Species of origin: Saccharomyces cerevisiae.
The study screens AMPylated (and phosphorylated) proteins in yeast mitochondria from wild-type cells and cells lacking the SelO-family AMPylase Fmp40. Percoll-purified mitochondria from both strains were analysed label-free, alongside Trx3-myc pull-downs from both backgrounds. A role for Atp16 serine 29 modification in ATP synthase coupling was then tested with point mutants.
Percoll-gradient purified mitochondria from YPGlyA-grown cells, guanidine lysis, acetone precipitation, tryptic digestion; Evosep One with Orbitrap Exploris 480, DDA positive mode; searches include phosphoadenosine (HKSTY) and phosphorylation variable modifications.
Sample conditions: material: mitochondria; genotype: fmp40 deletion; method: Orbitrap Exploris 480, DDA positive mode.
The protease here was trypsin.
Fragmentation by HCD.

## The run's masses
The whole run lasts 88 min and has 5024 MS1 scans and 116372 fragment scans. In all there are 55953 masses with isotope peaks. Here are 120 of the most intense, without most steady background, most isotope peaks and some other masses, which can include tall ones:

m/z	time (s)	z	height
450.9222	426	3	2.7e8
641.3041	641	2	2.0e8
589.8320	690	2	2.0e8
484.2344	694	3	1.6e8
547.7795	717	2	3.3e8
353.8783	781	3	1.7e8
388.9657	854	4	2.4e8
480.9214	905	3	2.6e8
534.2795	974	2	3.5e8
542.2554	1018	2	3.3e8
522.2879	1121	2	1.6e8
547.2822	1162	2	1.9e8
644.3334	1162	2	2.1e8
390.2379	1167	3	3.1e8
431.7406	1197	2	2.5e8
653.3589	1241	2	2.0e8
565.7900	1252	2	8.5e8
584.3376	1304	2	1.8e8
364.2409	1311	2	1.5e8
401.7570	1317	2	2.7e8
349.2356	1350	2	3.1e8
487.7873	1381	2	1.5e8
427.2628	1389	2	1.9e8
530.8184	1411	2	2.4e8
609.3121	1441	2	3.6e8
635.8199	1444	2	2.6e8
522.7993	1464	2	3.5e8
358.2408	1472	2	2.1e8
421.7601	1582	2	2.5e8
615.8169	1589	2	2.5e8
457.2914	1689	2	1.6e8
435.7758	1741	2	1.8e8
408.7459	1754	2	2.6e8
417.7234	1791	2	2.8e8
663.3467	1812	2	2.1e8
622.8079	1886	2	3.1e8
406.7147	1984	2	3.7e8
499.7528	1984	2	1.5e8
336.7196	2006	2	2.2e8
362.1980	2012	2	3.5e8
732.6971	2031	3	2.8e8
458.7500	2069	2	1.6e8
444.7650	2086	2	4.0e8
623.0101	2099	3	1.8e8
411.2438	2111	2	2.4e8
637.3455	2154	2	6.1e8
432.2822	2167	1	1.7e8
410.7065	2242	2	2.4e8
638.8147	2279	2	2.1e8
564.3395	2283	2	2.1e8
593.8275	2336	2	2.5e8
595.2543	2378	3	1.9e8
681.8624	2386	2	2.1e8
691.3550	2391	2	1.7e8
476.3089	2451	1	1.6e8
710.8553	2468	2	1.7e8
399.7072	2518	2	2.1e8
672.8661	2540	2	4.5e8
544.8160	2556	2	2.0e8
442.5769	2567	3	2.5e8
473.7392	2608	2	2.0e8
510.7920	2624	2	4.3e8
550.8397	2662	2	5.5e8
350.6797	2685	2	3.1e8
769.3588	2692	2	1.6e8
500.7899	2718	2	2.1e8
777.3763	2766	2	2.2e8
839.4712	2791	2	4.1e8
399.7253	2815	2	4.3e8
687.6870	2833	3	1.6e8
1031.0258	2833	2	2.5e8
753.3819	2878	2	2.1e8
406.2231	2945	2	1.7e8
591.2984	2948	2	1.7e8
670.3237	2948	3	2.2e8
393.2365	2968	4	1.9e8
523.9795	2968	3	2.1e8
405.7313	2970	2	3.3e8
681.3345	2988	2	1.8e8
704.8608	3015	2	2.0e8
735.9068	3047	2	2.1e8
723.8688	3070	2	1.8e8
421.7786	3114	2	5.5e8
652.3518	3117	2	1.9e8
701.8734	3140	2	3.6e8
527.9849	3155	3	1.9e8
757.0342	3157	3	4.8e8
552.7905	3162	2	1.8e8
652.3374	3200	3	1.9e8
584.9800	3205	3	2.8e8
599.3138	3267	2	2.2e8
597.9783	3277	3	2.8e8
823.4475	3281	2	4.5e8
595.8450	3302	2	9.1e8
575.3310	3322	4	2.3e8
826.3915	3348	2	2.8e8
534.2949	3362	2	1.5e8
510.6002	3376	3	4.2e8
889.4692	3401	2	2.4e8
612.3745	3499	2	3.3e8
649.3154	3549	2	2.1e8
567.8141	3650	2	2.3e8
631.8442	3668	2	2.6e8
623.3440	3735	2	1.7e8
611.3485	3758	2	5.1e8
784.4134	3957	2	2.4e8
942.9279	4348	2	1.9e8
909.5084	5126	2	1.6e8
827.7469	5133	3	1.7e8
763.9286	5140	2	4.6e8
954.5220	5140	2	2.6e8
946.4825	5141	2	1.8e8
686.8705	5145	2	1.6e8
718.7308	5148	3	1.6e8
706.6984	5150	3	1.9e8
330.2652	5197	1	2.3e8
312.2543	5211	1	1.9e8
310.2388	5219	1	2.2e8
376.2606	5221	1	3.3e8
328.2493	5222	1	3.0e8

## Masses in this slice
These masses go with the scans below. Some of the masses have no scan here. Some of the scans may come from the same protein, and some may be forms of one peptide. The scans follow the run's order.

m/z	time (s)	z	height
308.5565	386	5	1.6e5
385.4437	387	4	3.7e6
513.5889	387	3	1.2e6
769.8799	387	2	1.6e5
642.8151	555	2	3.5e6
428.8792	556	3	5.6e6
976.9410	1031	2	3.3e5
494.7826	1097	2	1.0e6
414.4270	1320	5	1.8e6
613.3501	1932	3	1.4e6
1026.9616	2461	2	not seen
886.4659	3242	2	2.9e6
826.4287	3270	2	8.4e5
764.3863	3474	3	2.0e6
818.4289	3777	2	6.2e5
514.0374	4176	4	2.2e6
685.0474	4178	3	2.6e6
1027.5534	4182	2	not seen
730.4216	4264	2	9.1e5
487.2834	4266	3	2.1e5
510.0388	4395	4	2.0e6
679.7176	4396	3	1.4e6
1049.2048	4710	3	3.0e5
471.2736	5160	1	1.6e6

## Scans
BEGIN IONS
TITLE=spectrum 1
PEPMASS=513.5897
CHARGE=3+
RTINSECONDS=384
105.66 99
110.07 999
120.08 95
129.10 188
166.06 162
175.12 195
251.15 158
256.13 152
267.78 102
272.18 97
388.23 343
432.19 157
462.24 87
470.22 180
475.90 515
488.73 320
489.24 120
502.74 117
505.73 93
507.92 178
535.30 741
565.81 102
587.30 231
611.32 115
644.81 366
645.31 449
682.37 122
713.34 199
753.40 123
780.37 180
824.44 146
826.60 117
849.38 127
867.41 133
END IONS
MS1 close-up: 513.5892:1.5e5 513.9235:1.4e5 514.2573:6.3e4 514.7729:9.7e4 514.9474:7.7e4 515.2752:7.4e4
Explained peaks:
| m/z | ion |
|---|---|
| 175.12 | y(1) |
| 388.23 | y(3) |
| 535.30 | y(4) |
| 587.30 | y(9)++ |
| 644.81 | y(10)++ |
| 713.34 | y(11)++ |
| 475.90 | y(11)+++ |
| 251.15 | b(2) |
| 780.37 | b(6) |
| 867.41 | b(7) |
| 502.74 | b(8)++ |
| 849.38 | b(7)-H2O |
| 507.92 | p-NH3+++ |
| 110.07 | H immonium |
| 120.08 | F immonium |
| 645.31 | y(10)++ M+1 |
Shortlist:
#1 LHDREESHFVNR (0.99)
Source protein: [Pyruvate dehydrogenase [acetyl-transferring]]-phosphatase 1, mitochondrial (PTC5, Q12511)

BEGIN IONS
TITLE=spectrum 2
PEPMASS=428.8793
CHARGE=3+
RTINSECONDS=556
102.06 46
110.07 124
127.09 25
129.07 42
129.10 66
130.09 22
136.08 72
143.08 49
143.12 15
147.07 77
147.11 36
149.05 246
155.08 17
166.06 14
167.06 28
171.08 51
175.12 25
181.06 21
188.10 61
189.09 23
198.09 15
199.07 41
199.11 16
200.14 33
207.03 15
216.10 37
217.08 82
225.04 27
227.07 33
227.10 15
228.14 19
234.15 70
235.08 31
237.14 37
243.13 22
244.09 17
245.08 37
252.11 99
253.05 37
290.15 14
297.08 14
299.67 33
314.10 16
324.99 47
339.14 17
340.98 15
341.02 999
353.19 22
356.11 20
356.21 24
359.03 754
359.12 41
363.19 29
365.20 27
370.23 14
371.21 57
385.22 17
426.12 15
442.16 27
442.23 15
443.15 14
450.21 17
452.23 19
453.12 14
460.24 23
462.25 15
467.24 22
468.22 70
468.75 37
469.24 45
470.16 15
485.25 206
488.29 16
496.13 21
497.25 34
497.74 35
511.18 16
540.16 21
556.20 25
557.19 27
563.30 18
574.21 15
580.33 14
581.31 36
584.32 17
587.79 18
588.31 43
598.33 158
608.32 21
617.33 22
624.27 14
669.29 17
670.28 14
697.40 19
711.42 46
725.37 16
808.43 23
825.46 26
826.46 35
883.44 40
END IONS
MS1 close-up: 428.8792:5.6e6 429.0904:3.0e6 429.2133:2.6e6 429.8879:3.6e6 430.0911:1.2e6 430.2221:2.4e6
Explained peaks:
| m/z | ion |
|---|---|
| 147.11 | y(1) |
| 234.15 | y(2) |
| 371.21 | y(3) |
| 485.25 | y(4) |
| 243.13 | y(4)++ |
| 598.33 | y(5) |
| 299.67 | y(5)++ |
| 711.42 | y(6) |
| 356.21 | y(6)++ |
| 825.46 | y(7) |
| 216.10 | b(2) |
| 574.21 | b(5) |
| 129.10 | y(1)-H2O |
| 130.09 | y(1)-NH3 |
| 353.19 | y(3)-H2O |
| 467.24 | y(4)-H2O |
| 468.22 | y(4)-NH3 |
| 580.33 | y(5)-H2O |
| 581.31 | y(5)-NH3 |
| 808.43 | y(7)-NH3 |
| 468.75 | y(8)-H2O++ |
| 469.24 | y(8)-NH3++ |
| 198.09 | b(2)-H2O |
| 199.07 | b(2)-NH3 |
| 314.10 | b(3)-NH3 |
| 442.16 | b(4)-H2O |
| 556.20 | b(5)-H2O |
| 557.19 | b(5)-NH3 |
| 669.29 | b(6)-H2O |
| 188.10 | a(2) |
| 339.14 | int. NHS |
| 359.12 | int. DEN |
| 365.20 | int. INH |
| 452.23 | int. INHS |
| 102.06 | E immonium |
| 110.07 | H immonium |
Shortlist:
#1 NTDENLINHSK (0.99)
Source protein: NifU-like protein, mitochondrial (NFU1, P32860)

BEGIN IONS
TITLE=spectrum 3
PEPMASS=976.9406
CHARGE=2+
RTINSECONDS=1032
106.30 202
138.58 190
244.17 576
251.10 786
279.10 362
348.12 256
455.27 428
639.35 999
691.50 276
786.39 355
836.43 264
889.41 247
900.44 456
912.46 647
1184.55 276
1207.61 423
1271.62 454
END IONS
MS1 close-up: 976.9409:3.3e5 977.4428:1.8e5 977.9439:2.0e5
Explained peaks:
| m/z | ion |
|---|---|
| 244.17 | y(2) |
| 455.27 | y(4) |
| 639.35 | y(6) |
| 786.39 | y(7) |
| 900.44 | y(8) |
| 1271.62 | y(12) |
| 279.10 | b(2) |
| 1207.61 | y(12)-CH4SO |
| 348.12 | b(3)-H2O |
| 251.10 | a(2) |
Shortlist:
#1 DYSTNTSGNINM[Oxidation]PSPNPK (0.90)
Source protein: [Pyruvate dehydrogenase [acetyl-transferring]]-phosphatase 1, mitochondrial (PTC5, Q12511)

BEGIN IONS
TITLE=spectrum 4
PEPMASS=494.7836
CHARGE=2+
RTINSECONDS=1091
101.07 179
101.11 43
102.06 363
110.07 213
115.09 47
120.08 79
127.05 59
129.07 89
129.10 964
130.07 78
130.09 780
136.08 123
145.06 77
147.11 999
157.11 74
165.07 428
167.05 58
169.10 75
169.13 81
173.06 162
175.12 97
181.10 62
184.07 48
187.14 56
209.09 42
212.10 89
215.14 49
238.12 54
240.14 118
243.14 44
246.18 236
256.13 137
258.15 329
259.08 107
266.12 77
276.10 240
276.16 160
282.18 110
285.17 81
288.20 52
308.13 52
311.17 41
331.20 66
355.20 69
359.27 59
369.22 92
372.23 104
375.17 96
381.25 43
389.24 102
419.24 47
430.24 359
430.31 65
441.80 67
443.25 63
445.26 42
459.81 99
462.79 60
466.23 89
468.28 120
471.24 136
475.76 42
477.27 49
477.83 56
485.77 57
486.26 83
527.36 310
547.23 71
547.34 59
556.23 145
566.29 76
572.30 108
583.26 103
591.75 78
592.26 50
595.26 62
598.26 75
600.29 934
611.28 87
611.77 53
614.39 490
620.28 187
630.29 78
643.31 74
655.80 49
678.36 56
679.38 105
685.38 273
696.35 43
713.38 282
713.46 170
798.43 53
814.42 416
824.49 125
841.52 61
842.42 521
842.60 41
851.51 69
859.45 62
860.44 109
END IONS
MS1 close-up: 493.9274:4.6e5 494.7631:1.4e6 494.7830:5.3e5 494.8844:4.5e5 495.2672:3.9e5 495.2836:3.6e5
Explained peaks:
| m/z | ion |
|---|---|
| 147.11 | y(1) |
| 246.18 | y(2) |
| 359.27 | y(3) |
| 430.31 | y(4) |
| 527.36 | y(5) |
| 614.39 | y(6) |
| 713.46 | y(7) |
| 841.52 | y(8) |
| 276.10 | b(2) |
| 375.17 | b(3) |
| 630.29 | b(6) |
| 129.10 | y(1)-H2O |
| 130.09 | y(1)-NH3 |
| 824.49 | y(8)-NH3 |
| 212.10 | b(2)-CH4SO |
| 259.08 | b(2)-NH3 |
| 311.17 | b(3)-CH4SO |
| 566.29 | b(6)-CH4SO |
| 679.38 | b(7)-CH4SO |
| 486.26 | p-NH3++ |
| 238.12 | int. SPA-H2O |
| 256.13 | int. SPA |
| 282.18 | int. PAI |
| 369.22 | int. SPAI |
| 381.25 | int. PAIV |
| 101.07 | Q immonium |
| 101.11 | K immonium |
Shortlist:
#1 M[Oxidation]QVSPAIVK (0.90)
Source protein: Protein SCM4 (SCM4, P32564)
Looks chimeric with: RQWELEK, charge 2, m/z 494.77; its peaks: y(2) 276.16, b(2) 285.17, y(3) 389.24, b(4) 600.29, b(5) 713.38, b(6) 842.42

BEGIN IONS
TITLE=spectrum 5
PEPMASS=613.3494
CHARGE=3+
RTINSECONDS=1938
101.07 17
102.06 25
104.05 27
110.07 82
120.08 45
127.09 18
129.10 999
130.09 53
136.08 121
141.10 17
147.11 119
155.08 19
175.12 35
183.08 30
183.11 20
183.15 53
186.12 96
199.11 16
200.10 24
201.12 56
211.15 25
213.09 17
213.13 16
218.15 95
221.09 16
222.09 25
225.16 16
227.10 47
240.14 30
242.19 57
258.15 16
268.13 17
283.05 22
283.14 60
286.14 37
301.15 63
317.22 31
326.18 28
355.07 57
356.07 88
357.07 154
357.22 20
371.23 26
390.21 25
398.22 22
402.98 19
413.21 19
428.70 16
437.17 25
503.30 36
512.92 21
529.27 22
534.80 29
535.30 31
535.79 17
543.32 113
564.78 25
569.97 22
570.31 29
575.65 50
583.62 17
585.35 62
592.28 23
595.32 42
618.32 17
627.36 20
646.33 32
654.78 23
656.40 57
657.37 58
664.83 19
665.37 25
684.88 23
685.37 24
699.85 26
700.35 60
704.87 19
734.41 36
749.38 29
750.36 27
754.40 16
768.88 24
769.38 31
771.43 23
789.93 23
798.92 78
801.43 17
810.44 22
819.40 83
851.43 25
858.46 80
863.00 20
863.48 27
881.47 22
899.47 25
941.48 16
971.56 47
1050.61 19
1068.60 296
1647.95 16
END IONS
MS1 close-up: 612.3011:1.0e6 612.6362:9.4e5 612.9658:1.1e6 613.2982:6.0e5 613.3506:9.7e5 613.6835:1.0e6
Explained peaks:
| m/z | ion |
|---|---|
| 147.11 | y(1) |
| 218.15 | y(2) |
| 317.22 | y(3) |
| 543.32 | y(5) |
| 656.40 | y(6) |
| 771.43 | y(7) |
| 858.46 | y(8) |
| 1068.60 | y(10) |
| 534.80 | y(10)++ |
| 627.36 | y(12)++ |
| 684.88 | y(13)++ |
| 734.41 | y(14)++ |
| 798.92 | y(15)++ |
| 575.65 | y(16)+++ |
| 242.19 | b(2) |
| 371.23 | b(3) |
| 129.10 | y(1)-H2O |
| 130.09 | y(1)-NH3 |
| 201.12 | y(2)-NH3 |
| 754.40 | y(7)-NH3 |
| 789.93 | y(15)-H2O++ |
| 225.16 | b(2)-NH3 |
| 301.15 | int. DGK |
| 357.22 | int. KEV |
| 102.06 | E immonium |
| 535.30 | y(10)++ M+1 |
Shortlist:
#1 IKEVDGKPLSDLPEVAK (0.99)
Source protein: [Pyruvate dehydrogenase [acetyl-transferring]]-phosphatase 1, mitochondrial (PTC5, Q12511)

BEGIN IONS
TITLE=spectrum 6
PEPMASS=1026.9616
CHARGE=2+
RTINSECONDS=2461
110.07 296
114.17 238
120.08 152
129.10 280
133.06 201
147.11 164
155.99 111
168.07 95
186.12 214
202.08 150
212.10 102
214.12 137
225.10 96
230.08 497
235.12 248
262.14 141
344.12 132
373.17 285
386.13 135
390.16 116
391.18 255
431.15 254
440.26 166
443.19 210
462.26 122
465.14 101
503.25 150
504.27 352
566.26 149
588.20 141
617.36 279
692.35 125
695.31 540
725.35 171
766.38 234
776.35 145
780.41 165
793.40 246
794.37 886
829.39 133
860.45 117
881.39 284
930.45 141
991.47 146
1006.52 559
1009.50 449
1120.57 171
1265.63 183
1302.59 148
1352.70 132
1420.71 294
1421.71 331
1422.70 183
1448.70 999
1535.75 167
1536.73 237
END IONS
Explained peaks:
| m/z | ion |
|---|---|
| 147.11 | y(1) |
| 262.14 | y(2) |
| 391.18 | y(3) |
| 504.27 | y(4) |
| 617.36 | y(5) |
| 780.41 | y(6) |
| 1006.52 | y(8) |
| 1120.57 | y(9) |
| 1448.70 | y(13) |
| 1535.75 | y(14) |
| 230.08 | b(2) |
| 344.12 | b(3) |
| 431.15 | b(4) |
| 129.10 | y(1)-H2O |
| 373.17 | y(3)-H2O |
| 588.20 | b(6)-NH3 |
| 202.08 | a(2) |
| 443.19 | int. PSGSN |
| 503.25 | int. PEYL |
Shortlist:
#1 DNNSSSPSGSNPEYLIEDK (0.99)
Source protein: [Pyruvate dehydrogenase [acetyl-transferring]]-phosphatase 1, mitochondrial (PTC5, Q12511)

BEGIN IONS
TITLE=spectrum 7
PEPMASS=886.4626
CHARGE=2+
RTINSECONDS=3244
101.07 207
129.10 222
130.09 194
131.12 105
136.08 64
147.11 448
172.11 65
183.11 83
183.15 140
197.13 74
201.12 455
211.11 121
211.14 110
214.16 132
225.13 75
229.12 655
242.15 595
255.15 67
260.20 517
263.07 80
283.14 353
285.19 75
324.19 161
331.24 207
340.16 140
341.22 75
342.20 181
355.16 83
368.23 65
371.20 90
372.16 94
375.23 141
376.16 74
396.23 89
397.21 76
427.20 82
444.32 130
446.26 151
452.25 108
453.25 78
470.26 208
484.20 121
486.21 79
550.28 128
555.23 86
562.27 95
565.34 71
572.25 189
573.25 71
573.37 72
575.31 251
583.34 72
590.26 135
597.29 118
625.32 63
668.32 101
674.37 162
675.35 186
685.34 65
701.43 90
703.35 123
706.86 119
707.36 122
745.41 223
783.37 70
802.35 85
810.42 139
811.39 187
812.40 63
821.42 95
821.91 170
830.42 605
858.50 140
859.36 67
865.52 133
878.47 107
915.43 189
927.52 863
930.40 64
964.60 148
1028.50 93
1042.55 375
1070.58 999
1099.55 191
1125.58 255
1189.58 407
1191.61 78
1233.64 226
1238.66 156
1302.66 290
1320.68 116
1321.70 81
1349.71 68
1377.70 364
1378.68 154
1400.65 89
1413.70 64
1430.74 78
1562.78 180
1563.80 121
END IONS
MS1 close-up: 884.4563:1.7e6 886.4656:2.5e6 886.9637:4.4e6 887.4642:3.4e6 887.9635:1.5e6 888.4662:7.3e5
Explained peaks:
| m/z | ion |
|---|---|
| 147.11 | y(1) |
| 260.20 | y(2) |
| 331.24 | y(3) |
| 444.32 | y(4) |
| 573.37 | y(5) |
| 701.43 | y(6) |
| 927.52 | y(8) |
| 1042.55 | y(9) |
| 1189.58 | y(10) |
| 1302.66 | y(11) |
| 1430.74 | y(12) |
| 229.12 | b(2) |
| 342.20 | b(3) |
| 470.26 | b(4) |
| 583.34 | b(5) |
| 129.10 | y(1)-H2O |
| 130.09 | y(1)-NH3 |
| 1125.58 | y(10)-CH4SO |
| 1238.66 | y(11)-CH4SO |
| 1413.70 | y(12)-NH3 |
| 706.86 | y(12)-H2O++ |
| 707.36 | y(12)-NH3++ |
| 211.11 | b(2)-H2O |
| 324.19 | b(3)-H2O |
| 452.25 | b(4)-H2O |
| 565.34 | b(5)-H2O |
| 878.47 | b(8)-CH4SO |
| 201.12 | a(2) |
| 341.22 | int. VIQ |
| 355.16 | int. PEQ |
| 371.20 | int. QEI |
| 376.16 | int. IM[Oxidation]D |
| 484.20 | int. PEQE |
| 597.29 | int. PEQEI |
| 101.07 | Q immonium |
Shortlist:
#1 EVIQIM[Oxidation]DPEQEIALK (0.99)
Source protein: NifU-like protein, mitochondrial (NFU1, P32860)
Looks chimeric with: IPGQGSYPDIAVEADLK, charge 2, m/z 886.97; its peaks: b(2) 211.14, y(3) 375.23, b(4) 396.23, y(4) 446.26, b(5) 453.25, y(5) 575.31, y(6) 674.37, b(7) 703.35, y(7) 745.41, y(8) 858.50, b(9) 915.43, b(10) 1028.50, y(10) 1070.58, b(11) 1099.55, y(11) 1233.64, y(12) 1320.68, y(13) 1377.70, y(15) 1562.78

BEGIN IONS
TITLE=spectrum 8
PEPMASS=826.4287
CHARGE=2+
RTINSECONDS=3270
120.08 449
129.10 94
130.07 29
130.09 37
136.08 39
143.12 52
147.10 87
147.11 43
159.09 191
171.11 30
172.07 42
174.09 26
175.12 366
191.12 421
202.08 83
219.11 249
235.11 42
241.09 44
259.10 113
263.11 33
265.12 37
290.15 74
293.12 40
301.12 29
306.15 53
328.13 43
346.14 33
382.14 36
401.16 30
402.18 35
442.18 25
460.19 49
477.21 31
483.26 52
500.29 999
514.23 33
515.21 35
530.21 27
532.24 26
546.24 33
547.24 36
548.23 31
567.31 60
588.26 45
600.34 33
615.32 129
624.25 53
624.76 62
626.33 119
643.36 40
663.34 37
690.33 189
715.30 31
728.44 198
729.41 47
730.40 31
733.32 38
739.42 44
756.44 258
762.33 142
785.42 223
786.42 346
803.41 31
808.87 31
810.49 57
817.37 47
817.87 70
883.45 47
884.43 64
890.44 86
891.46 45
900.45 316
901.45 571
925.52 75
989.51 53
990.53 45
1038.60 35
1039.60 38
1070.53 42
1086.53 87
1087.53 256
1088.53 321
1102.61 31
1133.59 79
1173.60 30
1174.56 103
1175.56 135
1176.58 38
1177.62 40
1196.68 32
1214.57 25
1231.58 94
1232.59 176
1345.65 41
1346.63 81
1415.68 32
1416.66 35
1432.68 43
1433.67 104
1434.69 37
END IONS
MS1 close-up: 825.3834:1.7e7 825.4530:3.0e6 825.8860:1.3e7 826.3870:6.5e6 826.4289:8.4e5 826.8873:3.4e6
Explained peaks:
| m/z | ion |
|---|---|
| 175.12 | y(1) |
| 690.33 | y(6) |
| 803.41 | y(7) |
| 890.44 | y(8) |
| 989.51 | y(9) |
| 293.12 | b(2) |
| 663.34 | b(6) |
| 626.33 | y(6)-CH4SO |
| 739.42 | y(7)-CH4SO |
| 925.52 | y(9)-CH4SO |
| 1038.60 | y(10)-CH4SO |
| 532.24 | b(5)-H2O |
| 265.12 | a(2) |
| 136.08 | Y immonium |
| 1039.60 | y(10)-CH4SO M+1 |
Shortlist:
#1 EYVSALVSIPSPM[Oxidation]SR (0.90)
Source protein: [Pyruvate dehydrogenase [acetyl-transferring]]-phosphatase 1, mitochondrial (PTC5, Q12511)

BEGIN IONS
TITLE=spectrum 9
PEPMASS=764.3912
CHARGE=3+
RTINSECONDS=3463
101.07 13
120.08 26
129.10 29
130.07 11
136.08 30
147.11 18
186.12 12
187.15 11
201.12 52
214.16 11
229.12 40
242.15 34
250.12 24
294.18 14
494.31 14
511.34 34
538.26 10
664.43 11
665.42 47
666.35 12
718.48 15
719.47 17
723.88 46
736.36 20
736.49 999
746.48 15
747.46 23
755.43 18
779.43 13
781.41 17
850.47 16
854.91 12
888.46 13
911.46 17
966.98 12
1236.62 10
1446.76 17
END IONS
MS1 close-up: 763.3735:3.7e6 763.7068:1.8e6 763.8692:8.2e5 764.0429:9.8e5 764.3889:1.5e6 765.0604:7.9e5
Compared with scan 7, the neutral mass is about 519.24 Da heavier. The peaks in common include scan 7's b(2) and y(1). Moved by the same mass: scan 7's y(2) to 779.43 (y(6) here), y(3) to 850.47 (y(7) here), y(8) to 1446.76 (y(12) here).
Explained peaks:
| m/z | ion |
|---|---|
| 147.11 | y(1) |
| 538.26 | y(4) |
| 666.35 | y(5) |
| 779.43 | y(6) |
| 850.47 | y(7) |
| 1446.76 | y(12) |
| 723.88 | y(12)++ |
| 781.41 | y(13)++ |
| 854.91 | y(14)++ |
| 911.46 | y(15)++ |
| 229.12 | b(2) |
| 129.10 | y(1)-H2O |
| 966.98 | y(16)-NH3++ |
| 201.12 | a(2) |
| 101.07 | Q immonium |
| 120.08 | F immonium |
Shortlist:
#1 EVIQIM[Oxidation]DPEQEIALKEFDK (0.99)
Source protein: NifU-like protein, mitochondrial (NFU1, P32860)

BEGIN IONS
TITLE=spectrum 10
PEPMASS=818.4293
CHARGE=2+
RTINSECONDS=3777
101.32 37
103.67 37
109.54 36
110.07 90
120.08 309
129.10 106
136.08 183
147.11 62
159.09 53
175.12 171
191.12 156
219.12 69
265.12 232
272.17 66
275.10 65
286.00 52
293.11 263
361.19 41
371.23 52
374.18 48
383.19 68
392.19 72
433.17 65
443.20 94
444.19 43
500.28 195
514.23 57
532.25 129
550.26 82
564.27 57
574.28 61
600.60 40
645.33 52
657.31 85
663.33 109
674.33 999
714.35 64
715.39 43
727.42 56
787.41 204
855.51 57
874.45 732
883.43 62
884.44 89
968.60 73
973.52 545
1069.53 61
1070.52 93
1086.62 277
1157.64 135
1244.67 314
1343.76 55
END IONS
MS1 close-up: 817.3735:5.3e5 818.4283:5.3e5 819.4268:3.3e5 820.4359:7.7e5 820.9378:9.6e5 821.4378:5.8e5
Against scan 8, this peptide measures about 16.00 Da lighter. Shared peaks include that scan's b(2), b(6) and y(1). Moved by the same mass: that scan's y(6) to 674.33, y(7) to 787.41, y(8) to 874.45, y(9) to 973.52.
Explained peaks:
| m/z | ion |
|---|---|
| 175.12 | y(1) |
| 674.33 | y(6) |
| 787.41 | y(7) |
| 874.45 | y(8) |
| 973.52 | y(9) |
| 1086.62 | y(10) |
| 1157.64 | y(11) |
| 1244.67 | y(12) |
| 293.11 | b(2) |
| 392.19 | b(3) |
| 550.26 | b(5) |
| 663.33 | b(6) |
| 657.31 | y(6)-NH3 |
| 275.10 | b(2)-H2O |
| 374.18 | b(3)-H2O |
| 532.25 | b(5)-H2O |
| 645.33 | b(6)-H2O |
| 265.12 | a(2) |
| 371.23 | int. VSAL |
| 136.08 | Y immonium |
Shortlist:
#1 EYVSALVSIPSPMSR (0.99)
Source protein: [Pyruvate dehydrogenase [acetyl-transferring]]-phosphatase 1, mitochondrial (PTC5, Q12511)

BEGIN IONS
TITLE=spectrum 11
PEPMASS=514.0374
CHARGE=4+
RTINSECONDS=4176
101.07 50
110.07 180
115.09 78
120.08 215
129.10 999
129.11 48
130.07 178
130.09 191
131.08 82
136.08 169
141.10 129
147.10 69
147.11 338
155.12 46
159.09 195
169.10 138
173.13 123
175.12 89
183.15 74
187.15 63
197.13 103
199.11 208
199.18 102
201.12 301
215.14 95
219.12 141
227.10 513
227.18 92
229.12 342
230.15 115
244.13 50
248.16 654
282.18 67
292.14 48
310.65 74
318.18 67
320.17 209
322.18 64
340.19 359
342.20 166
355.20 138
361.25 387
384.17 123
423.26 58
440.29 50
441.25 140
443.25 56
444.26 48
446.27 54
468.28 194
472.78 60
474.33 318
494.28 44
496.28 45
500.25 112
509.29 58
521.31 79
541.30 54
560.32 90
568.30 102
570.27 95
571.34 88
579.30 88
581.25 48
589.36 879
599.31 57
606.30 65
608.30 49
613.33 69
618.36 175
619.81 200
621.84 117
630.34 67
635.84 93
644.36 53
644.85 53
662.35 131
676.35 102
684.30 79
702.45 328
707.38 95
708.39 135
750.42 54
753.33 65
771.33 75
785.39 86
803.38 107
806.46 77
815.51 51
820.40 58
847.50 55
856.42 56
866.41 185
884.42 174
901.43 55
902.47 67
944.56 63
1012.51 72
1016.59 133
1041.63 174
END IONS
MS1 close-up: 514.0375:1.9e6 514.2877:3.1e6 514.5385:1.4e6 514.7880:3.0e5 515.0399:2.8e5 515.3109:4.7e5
Explained peaks:
| m/z | ion |
|---|---|
| 147.11 | y(1) |
| 248.16 | y(2) |
| 361.25 | y(3) |
| 474.33 | y(4) |
| 589.36 | y(5) |
| 702.45 | y(6) |
| 944.56 | y(8) |
| 1041.63 | y(9) |
| 521.31 | y(9)++ |
| 384.17 | b(3) |
| 684.30 | b(5) |
| 771.33 | b(6) |
| 884.42 | b(7) |
| 1012.51 | b(8) |
| 619.81 | b(10)++ |
| 676.35 | b(11)++ |
| 129.10 | y(1)-H2O |
| 130.09 | y(1)-NH3 |
| 230.15 | y(2)-H2O |
| 320.17 | b(3)-CH4SO |
| 753.33 | b(6)-H2O |
| 866.41 | b(7)-H2O |
| 219.12 | a(2) |
| 856.42 | a(7) |
| 340.19 | int. PEI |
| 342.20 | int. IID |
| 355.20 | int. KPE |
| 443.25 | int. DLLT |
| 468.28 | int. IKPE |
| 568.30 | int. PEIID |
| 110.07 | H immonium |
| 159.09 | W immonium |
Shortlist:
#1 M[Oxidation]VHWNSIKPEIIDLLTK (0.99)
Source protein: NifU-like protein, mitochondrial (NFU1, P32860)

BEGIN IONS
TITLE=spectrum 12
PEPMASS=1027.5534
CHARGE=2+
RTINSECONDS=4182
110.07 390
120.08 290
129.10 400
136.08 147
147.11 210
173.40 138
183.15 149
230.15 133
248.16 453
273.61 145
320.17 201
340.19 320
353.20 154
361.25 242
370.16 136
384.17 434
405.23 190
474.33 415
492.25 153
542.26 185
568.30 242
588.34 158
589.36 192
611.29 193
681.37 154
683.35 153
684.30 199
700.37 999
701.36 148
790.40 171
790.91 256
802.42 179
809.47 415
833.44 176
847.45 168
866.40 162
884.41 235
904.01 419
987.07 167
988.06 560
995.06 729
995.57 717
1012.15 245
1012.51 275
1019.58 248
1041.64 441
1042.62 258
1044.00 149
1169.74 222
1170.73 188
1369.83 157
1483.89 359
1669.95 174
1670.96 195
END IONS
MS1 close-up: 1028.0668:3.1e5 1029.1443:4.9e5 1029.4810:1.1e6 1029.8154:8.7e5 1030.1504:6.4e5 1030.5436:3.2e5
Explained peaks:
| m/z | ion |
|---|---|
| 147.11 | y(1) |
| 248.16 | y(2) |
| 361.25 | y(3) |
| 474.33 | y(4) |
| 589.36 | y(5) |
| 1041.64 | y(9) |
| 1169.74 | y(10) |
| 1369.83 | y(12) |
| 1483.89 | y(13) |
| 1669.95 | y(14) |
| 904.01 | y(15)++ |
| 384.17 | b(3) |
| 684.30 | b(5) |
| 884.41 | b(7) |
| 1012.51 | b(8) |
| 790.40 | b(13)++ |
| 129.10 | y(1)-H2O |
| 230.15 | y(2)-H2O |
| 320.17 | b(3)-CH4SO |
| 866.40 | b(7)-H2O |
| 611.29 | b(10)-NH3++ |
| 340.19 | int. PEI |
| 568.30 | int. PEIID |
| 110.07 | H immonium |
| 790.91 | b(13)++ M+1 |
| 1670.96 | y(14) M+1 |
Shortlist:
#1 M[Oxidation]VHWNSIKPEIIDLLTK via the M+1 peak (0.90)
Source protein: NifU-like protein, mitochondrial (NFU1, P32860)

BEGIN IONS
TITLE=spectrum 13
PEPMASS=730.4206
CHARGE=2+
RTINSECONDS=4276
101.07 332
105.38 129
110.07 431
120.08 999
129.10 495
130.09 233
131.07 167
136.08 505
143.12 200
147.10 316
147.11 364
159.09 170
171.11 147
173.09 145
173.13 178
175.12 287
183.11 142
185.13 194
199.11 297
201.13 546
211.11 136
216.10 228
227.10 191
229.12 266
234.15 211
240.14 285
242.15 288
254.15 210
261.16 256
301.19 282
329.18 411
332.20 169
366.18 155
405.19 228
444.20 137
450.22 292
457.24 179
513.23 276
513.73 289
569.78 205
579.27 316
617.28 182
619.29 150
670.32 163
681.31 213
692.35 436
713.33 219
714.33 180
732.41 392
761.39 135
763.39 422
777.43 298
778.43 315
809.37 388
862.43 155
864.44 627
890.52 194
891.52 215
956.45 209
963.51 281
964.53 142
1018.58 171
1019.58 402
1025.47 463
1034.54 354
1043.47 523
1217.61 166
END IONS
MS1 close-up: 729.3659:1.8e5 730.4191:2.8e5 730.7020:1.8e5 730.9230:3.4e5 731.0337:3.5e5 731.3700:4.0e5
Explained peaks:
| m/z | ion |
|---|---|
| 147.11 | y(1) |
| 261.16 | y(2) |
| 332.20 | y(3) |
| 777.43 | y(8) |
| 890.52 | y(9) |
| 1018.58 | y(11) |
| 201.13 | b(2) |
| 329.18 | b(4) |
| 129.10 | y(1)-H2O |
| 130.09 | y(1)-NH3 |
| 183.11 | b(2)-H2O |
| 240.14 | b(3)-H2O |
| 173.13 | a(2) |
| 301.19 | a(4) |
| 216.10 | int. SGA |
| 242.15 | int. GAL |
| 120.08 | F immonium |
| 891.52 | y(9) M+1 |
Shortlist:
#1 LSGALGAIGGAFLANK (0.99)
Source protein: Conserved protein (SCY_4593, A6ZRN2)
Looks chimeric with: DLHPM[Oxidation]AQFSIAVTALESESK, charge 3, m/z 730.70; its peaks: b(2) 229.12, y(2) 234.15, b(3) 366.18, y(4) 450.22, y(5) 579.27, b(6) 681.31, y(6) 692.35, y(7) 763.39, b(7) 809.37, y(8) 864.44, y(9) 963.51, y(10) 1034.54, b(9) 1043.47

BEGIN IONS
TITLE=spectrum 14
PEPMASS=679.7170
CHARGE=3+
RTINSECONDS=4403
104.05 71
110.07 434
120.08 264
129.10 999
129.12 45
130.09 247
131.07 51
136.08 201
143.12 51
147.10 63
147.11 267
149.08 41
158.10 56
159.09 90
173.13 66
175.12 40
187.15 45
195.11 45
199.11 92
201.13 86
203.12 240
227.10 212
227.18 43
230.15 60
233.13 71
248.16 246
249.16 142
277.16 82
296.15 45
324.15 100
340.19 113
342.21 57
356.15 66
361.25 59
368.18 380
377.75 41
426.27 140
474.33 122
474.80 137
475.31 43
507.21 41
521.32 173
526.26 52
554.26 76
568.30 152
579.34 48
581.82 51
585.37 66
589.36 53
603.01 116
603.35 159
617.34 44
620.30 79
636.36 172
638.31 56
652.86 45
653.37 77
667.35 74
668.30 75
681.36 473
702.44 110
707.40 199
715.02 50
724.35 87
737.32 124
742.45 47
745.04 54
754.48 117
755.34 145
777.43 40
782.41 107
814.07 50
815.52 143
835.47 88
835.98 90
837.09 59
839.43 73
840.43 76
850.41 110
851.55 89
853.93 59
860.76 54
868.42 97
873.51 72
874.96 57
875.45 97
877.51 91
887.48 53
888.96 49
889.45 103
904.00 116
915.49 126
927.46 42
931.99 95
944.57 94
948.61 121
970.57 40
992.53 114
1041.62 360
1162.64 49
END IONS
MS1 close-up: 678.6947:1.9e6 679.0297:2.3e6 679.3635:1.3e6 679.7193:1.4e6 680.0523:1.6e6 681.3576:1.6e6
Compared with scan 11, the neutral mass is about 15.99 Da lighter. The peaks in common include scan 11's y(2), y(3), y(4), y(5), y(6), y(8), y(9) and y(9)++. Shifted by that mass: that scan's b(3) to 368.18, b(5) to 668.30, b(6) to 755.34, b(7) to 868.42.
Explained peaks:
| m/z | ion |
|---|---|
| 147.11 | y(1) |
| 248.16 | y(2) |
| 361.25 | y(3) |
| 474.33 | y(4) |
| 589.36 | y(5) |
| 702.44 | y(6) |
| 815.52 | y(7) |
| 944.57 | y(8) |
| 1041.62 | y(9) |
| 521.32 | y(9)++ |
| 585.37 | y(10)++ |
| 742.45 | y(13)++ |
| 835.47 | y(14)++ |
| 904.00 | y(15)++ |
| 368.18 | b(3) |
| 554.26 | b(4) |
| 668.30 | b(5) |
| 755.34 | b(6) |
| 868.42 | b(7) |
| 782.41 | b(13)++ |
| 129.10 | y(1)-H2O |
| 130.09 | y(1)-NH3 |
| 230.15 | y(2)-H2O |
| 737.32 | b(6)-H2O |
| 850.41 | b(7)-H2O |
| 203.12 | a(2) |
| 340.19 | a(3) |
| 840.43 | a(7) |
| 342.21 | int. IID |
| 426.27 | int. SIKP |
| 568.30 | int. PEIID |
| 104.05 | M immonium |
| 110.07 | H immonium |
| 159.09 | W immonium |
Shortlist:
#1 MVHWNSIKPEIIDLLTK (0.99)
Source protein: NifU-like protein, mitochondrial (NFU1, P32860)

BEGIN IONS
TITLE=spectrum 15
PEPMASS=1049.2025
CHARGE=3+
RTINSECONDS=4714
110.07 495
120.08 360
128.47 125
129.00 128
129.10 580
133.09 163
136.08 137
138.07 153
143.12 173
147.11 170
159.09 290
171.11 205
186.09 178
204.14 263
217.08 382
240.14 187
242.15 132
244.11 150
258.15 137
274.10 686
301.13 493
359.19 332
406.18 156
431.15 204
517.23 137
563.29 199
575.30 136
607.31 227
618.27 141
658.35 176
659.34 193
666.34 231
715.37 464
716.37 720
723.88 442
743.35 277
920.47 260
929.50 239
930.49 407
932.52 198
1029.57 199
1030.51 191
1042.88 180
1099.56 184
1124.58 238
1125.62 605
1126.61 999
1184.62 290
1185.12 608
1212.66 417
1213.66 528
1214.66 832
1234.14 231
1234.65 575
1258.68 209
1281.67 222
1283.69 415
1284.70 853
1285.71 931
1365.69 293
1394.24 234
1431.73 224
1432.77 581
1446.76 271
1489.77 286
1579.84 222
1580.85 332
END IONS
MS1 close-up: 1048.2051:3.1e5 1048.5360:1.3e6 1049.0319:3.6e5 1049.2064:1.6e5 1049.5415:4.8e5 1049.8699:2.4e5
Against scan 9, this peptide measures about 854.43 Da heavier. Shared peaks include scan 9's y(1), y(5), y(12) and y(12)++.
Explained peaks:
| m/z | ion |
|---|---|
| 147.11 | y(1) |
| 666.34 | y(5) |
| 1446.76 | y(12) |
| 723.88 | y(12)++ |
| 301.13 | b(2) |
| 743.35 | b(6) |
| 1099.56 | b(9) |
| 129.10 | y(1)-H2O |
| 715.37 | y(12)-NH3++ |
| 110.07 | H immonium |
| 120.08 | F immonium |
| 136.08 | Y immonium |
Shortlist:
#1 HYVDEVKEVIQIMDPEQEIALKEFDK (0.60)
#2 none of these (0.40)
Source protein: NifU-like protein, mitochondrial (NFU1, P32860), if the peptide is right

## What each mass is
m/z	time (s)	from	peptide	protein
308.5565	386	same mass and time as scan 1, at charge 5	LHDREESHFVNR	PTC5
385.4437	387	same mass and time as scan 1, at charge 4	LHDREESHFVNR	PTC5
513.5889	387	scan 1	LHDREESHFVNR	PTC5
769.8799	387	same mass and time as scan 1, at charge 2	LHDREESHFVNR	PTC5
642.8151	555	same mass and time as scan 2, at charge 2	NTDENLINHSK	NFU1
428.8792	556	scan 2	NTDENLINHSK	NFU1
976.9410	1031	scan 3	DYSTNTSGNINM[Oxidation]PSPNPK	PTC5
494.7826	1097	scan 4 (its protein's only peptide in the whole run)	M[Oxidation]QVSPAIVK	SCM4 (rests on one peptide)
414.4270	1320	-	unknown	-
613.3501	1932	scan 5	IKEVDGKPLSDLPEVAK	PTC5
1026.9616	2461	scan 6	DNNSSSPSGSNPEYLIEDK	PTC5
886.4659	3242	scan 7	EVIQIM[Oxidation]DPEQEIALK	NFU1
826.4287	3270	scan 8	EYVSALVSIPSPM[Oxidation]SR	PTC5
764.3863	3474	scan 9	EVIQIM[Oxidation]DPEQEIALKEFDK	NFU1
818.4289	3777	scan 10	EYVSALVSIPSPMSR	PTC5
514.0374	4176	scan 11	M[Oxidation]VHWNSIKPEIIDLLTK	NFU1
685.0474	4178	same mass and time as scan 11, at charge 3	M[Oxidation]VHWNSIKPEIIDLLTK	NFU1
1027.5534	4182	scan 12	M[Oxidation]VHWNSIKPEIIDLLTK via the M+1 peak	NFU1
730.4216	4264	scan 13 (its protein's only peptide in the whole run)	LSGALGAIGGAFLANK	Conserved protein (A6ZRN2) (rests on one peptide)
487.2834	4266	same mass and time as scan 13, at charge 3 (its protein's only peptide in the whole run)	LSGALGAIGGAFLANK	Conserved protein (A6ZRN2) (rests on one peptide)
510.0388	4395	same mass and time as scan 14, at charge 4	MVHWNSIKPEIIDLLTK	NFU1
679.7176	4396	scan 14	MVHWNSIKPEIIDLLTK	NFU1
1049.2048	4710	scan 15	HYVDEVKEVIQIMDPEQEIALKEFDK (uncertain)	NFU1, if the peptide is right
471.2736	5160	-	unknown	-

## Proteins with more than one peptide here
- Scans 1, 3, 5, 6, 8 and 10: 5 peptides of [Pyruvate dehydrogenase [acetyl-transferring]]-phosphatase 1, mitochondrial (PTC5, Q12511). These scans cover residues 91-108, 136-147, 369-385, 480-498 and 516-530 of its 572 residues.
- Scans 2, 7, 9, 11, 12 and 14: 4 peptides of NifU-like protein, mitochondrial (NFU1, P32860). These scans cover residues 57-67, 96-112 and 223-241 of its 256 residues. Scan 15 may belong here too.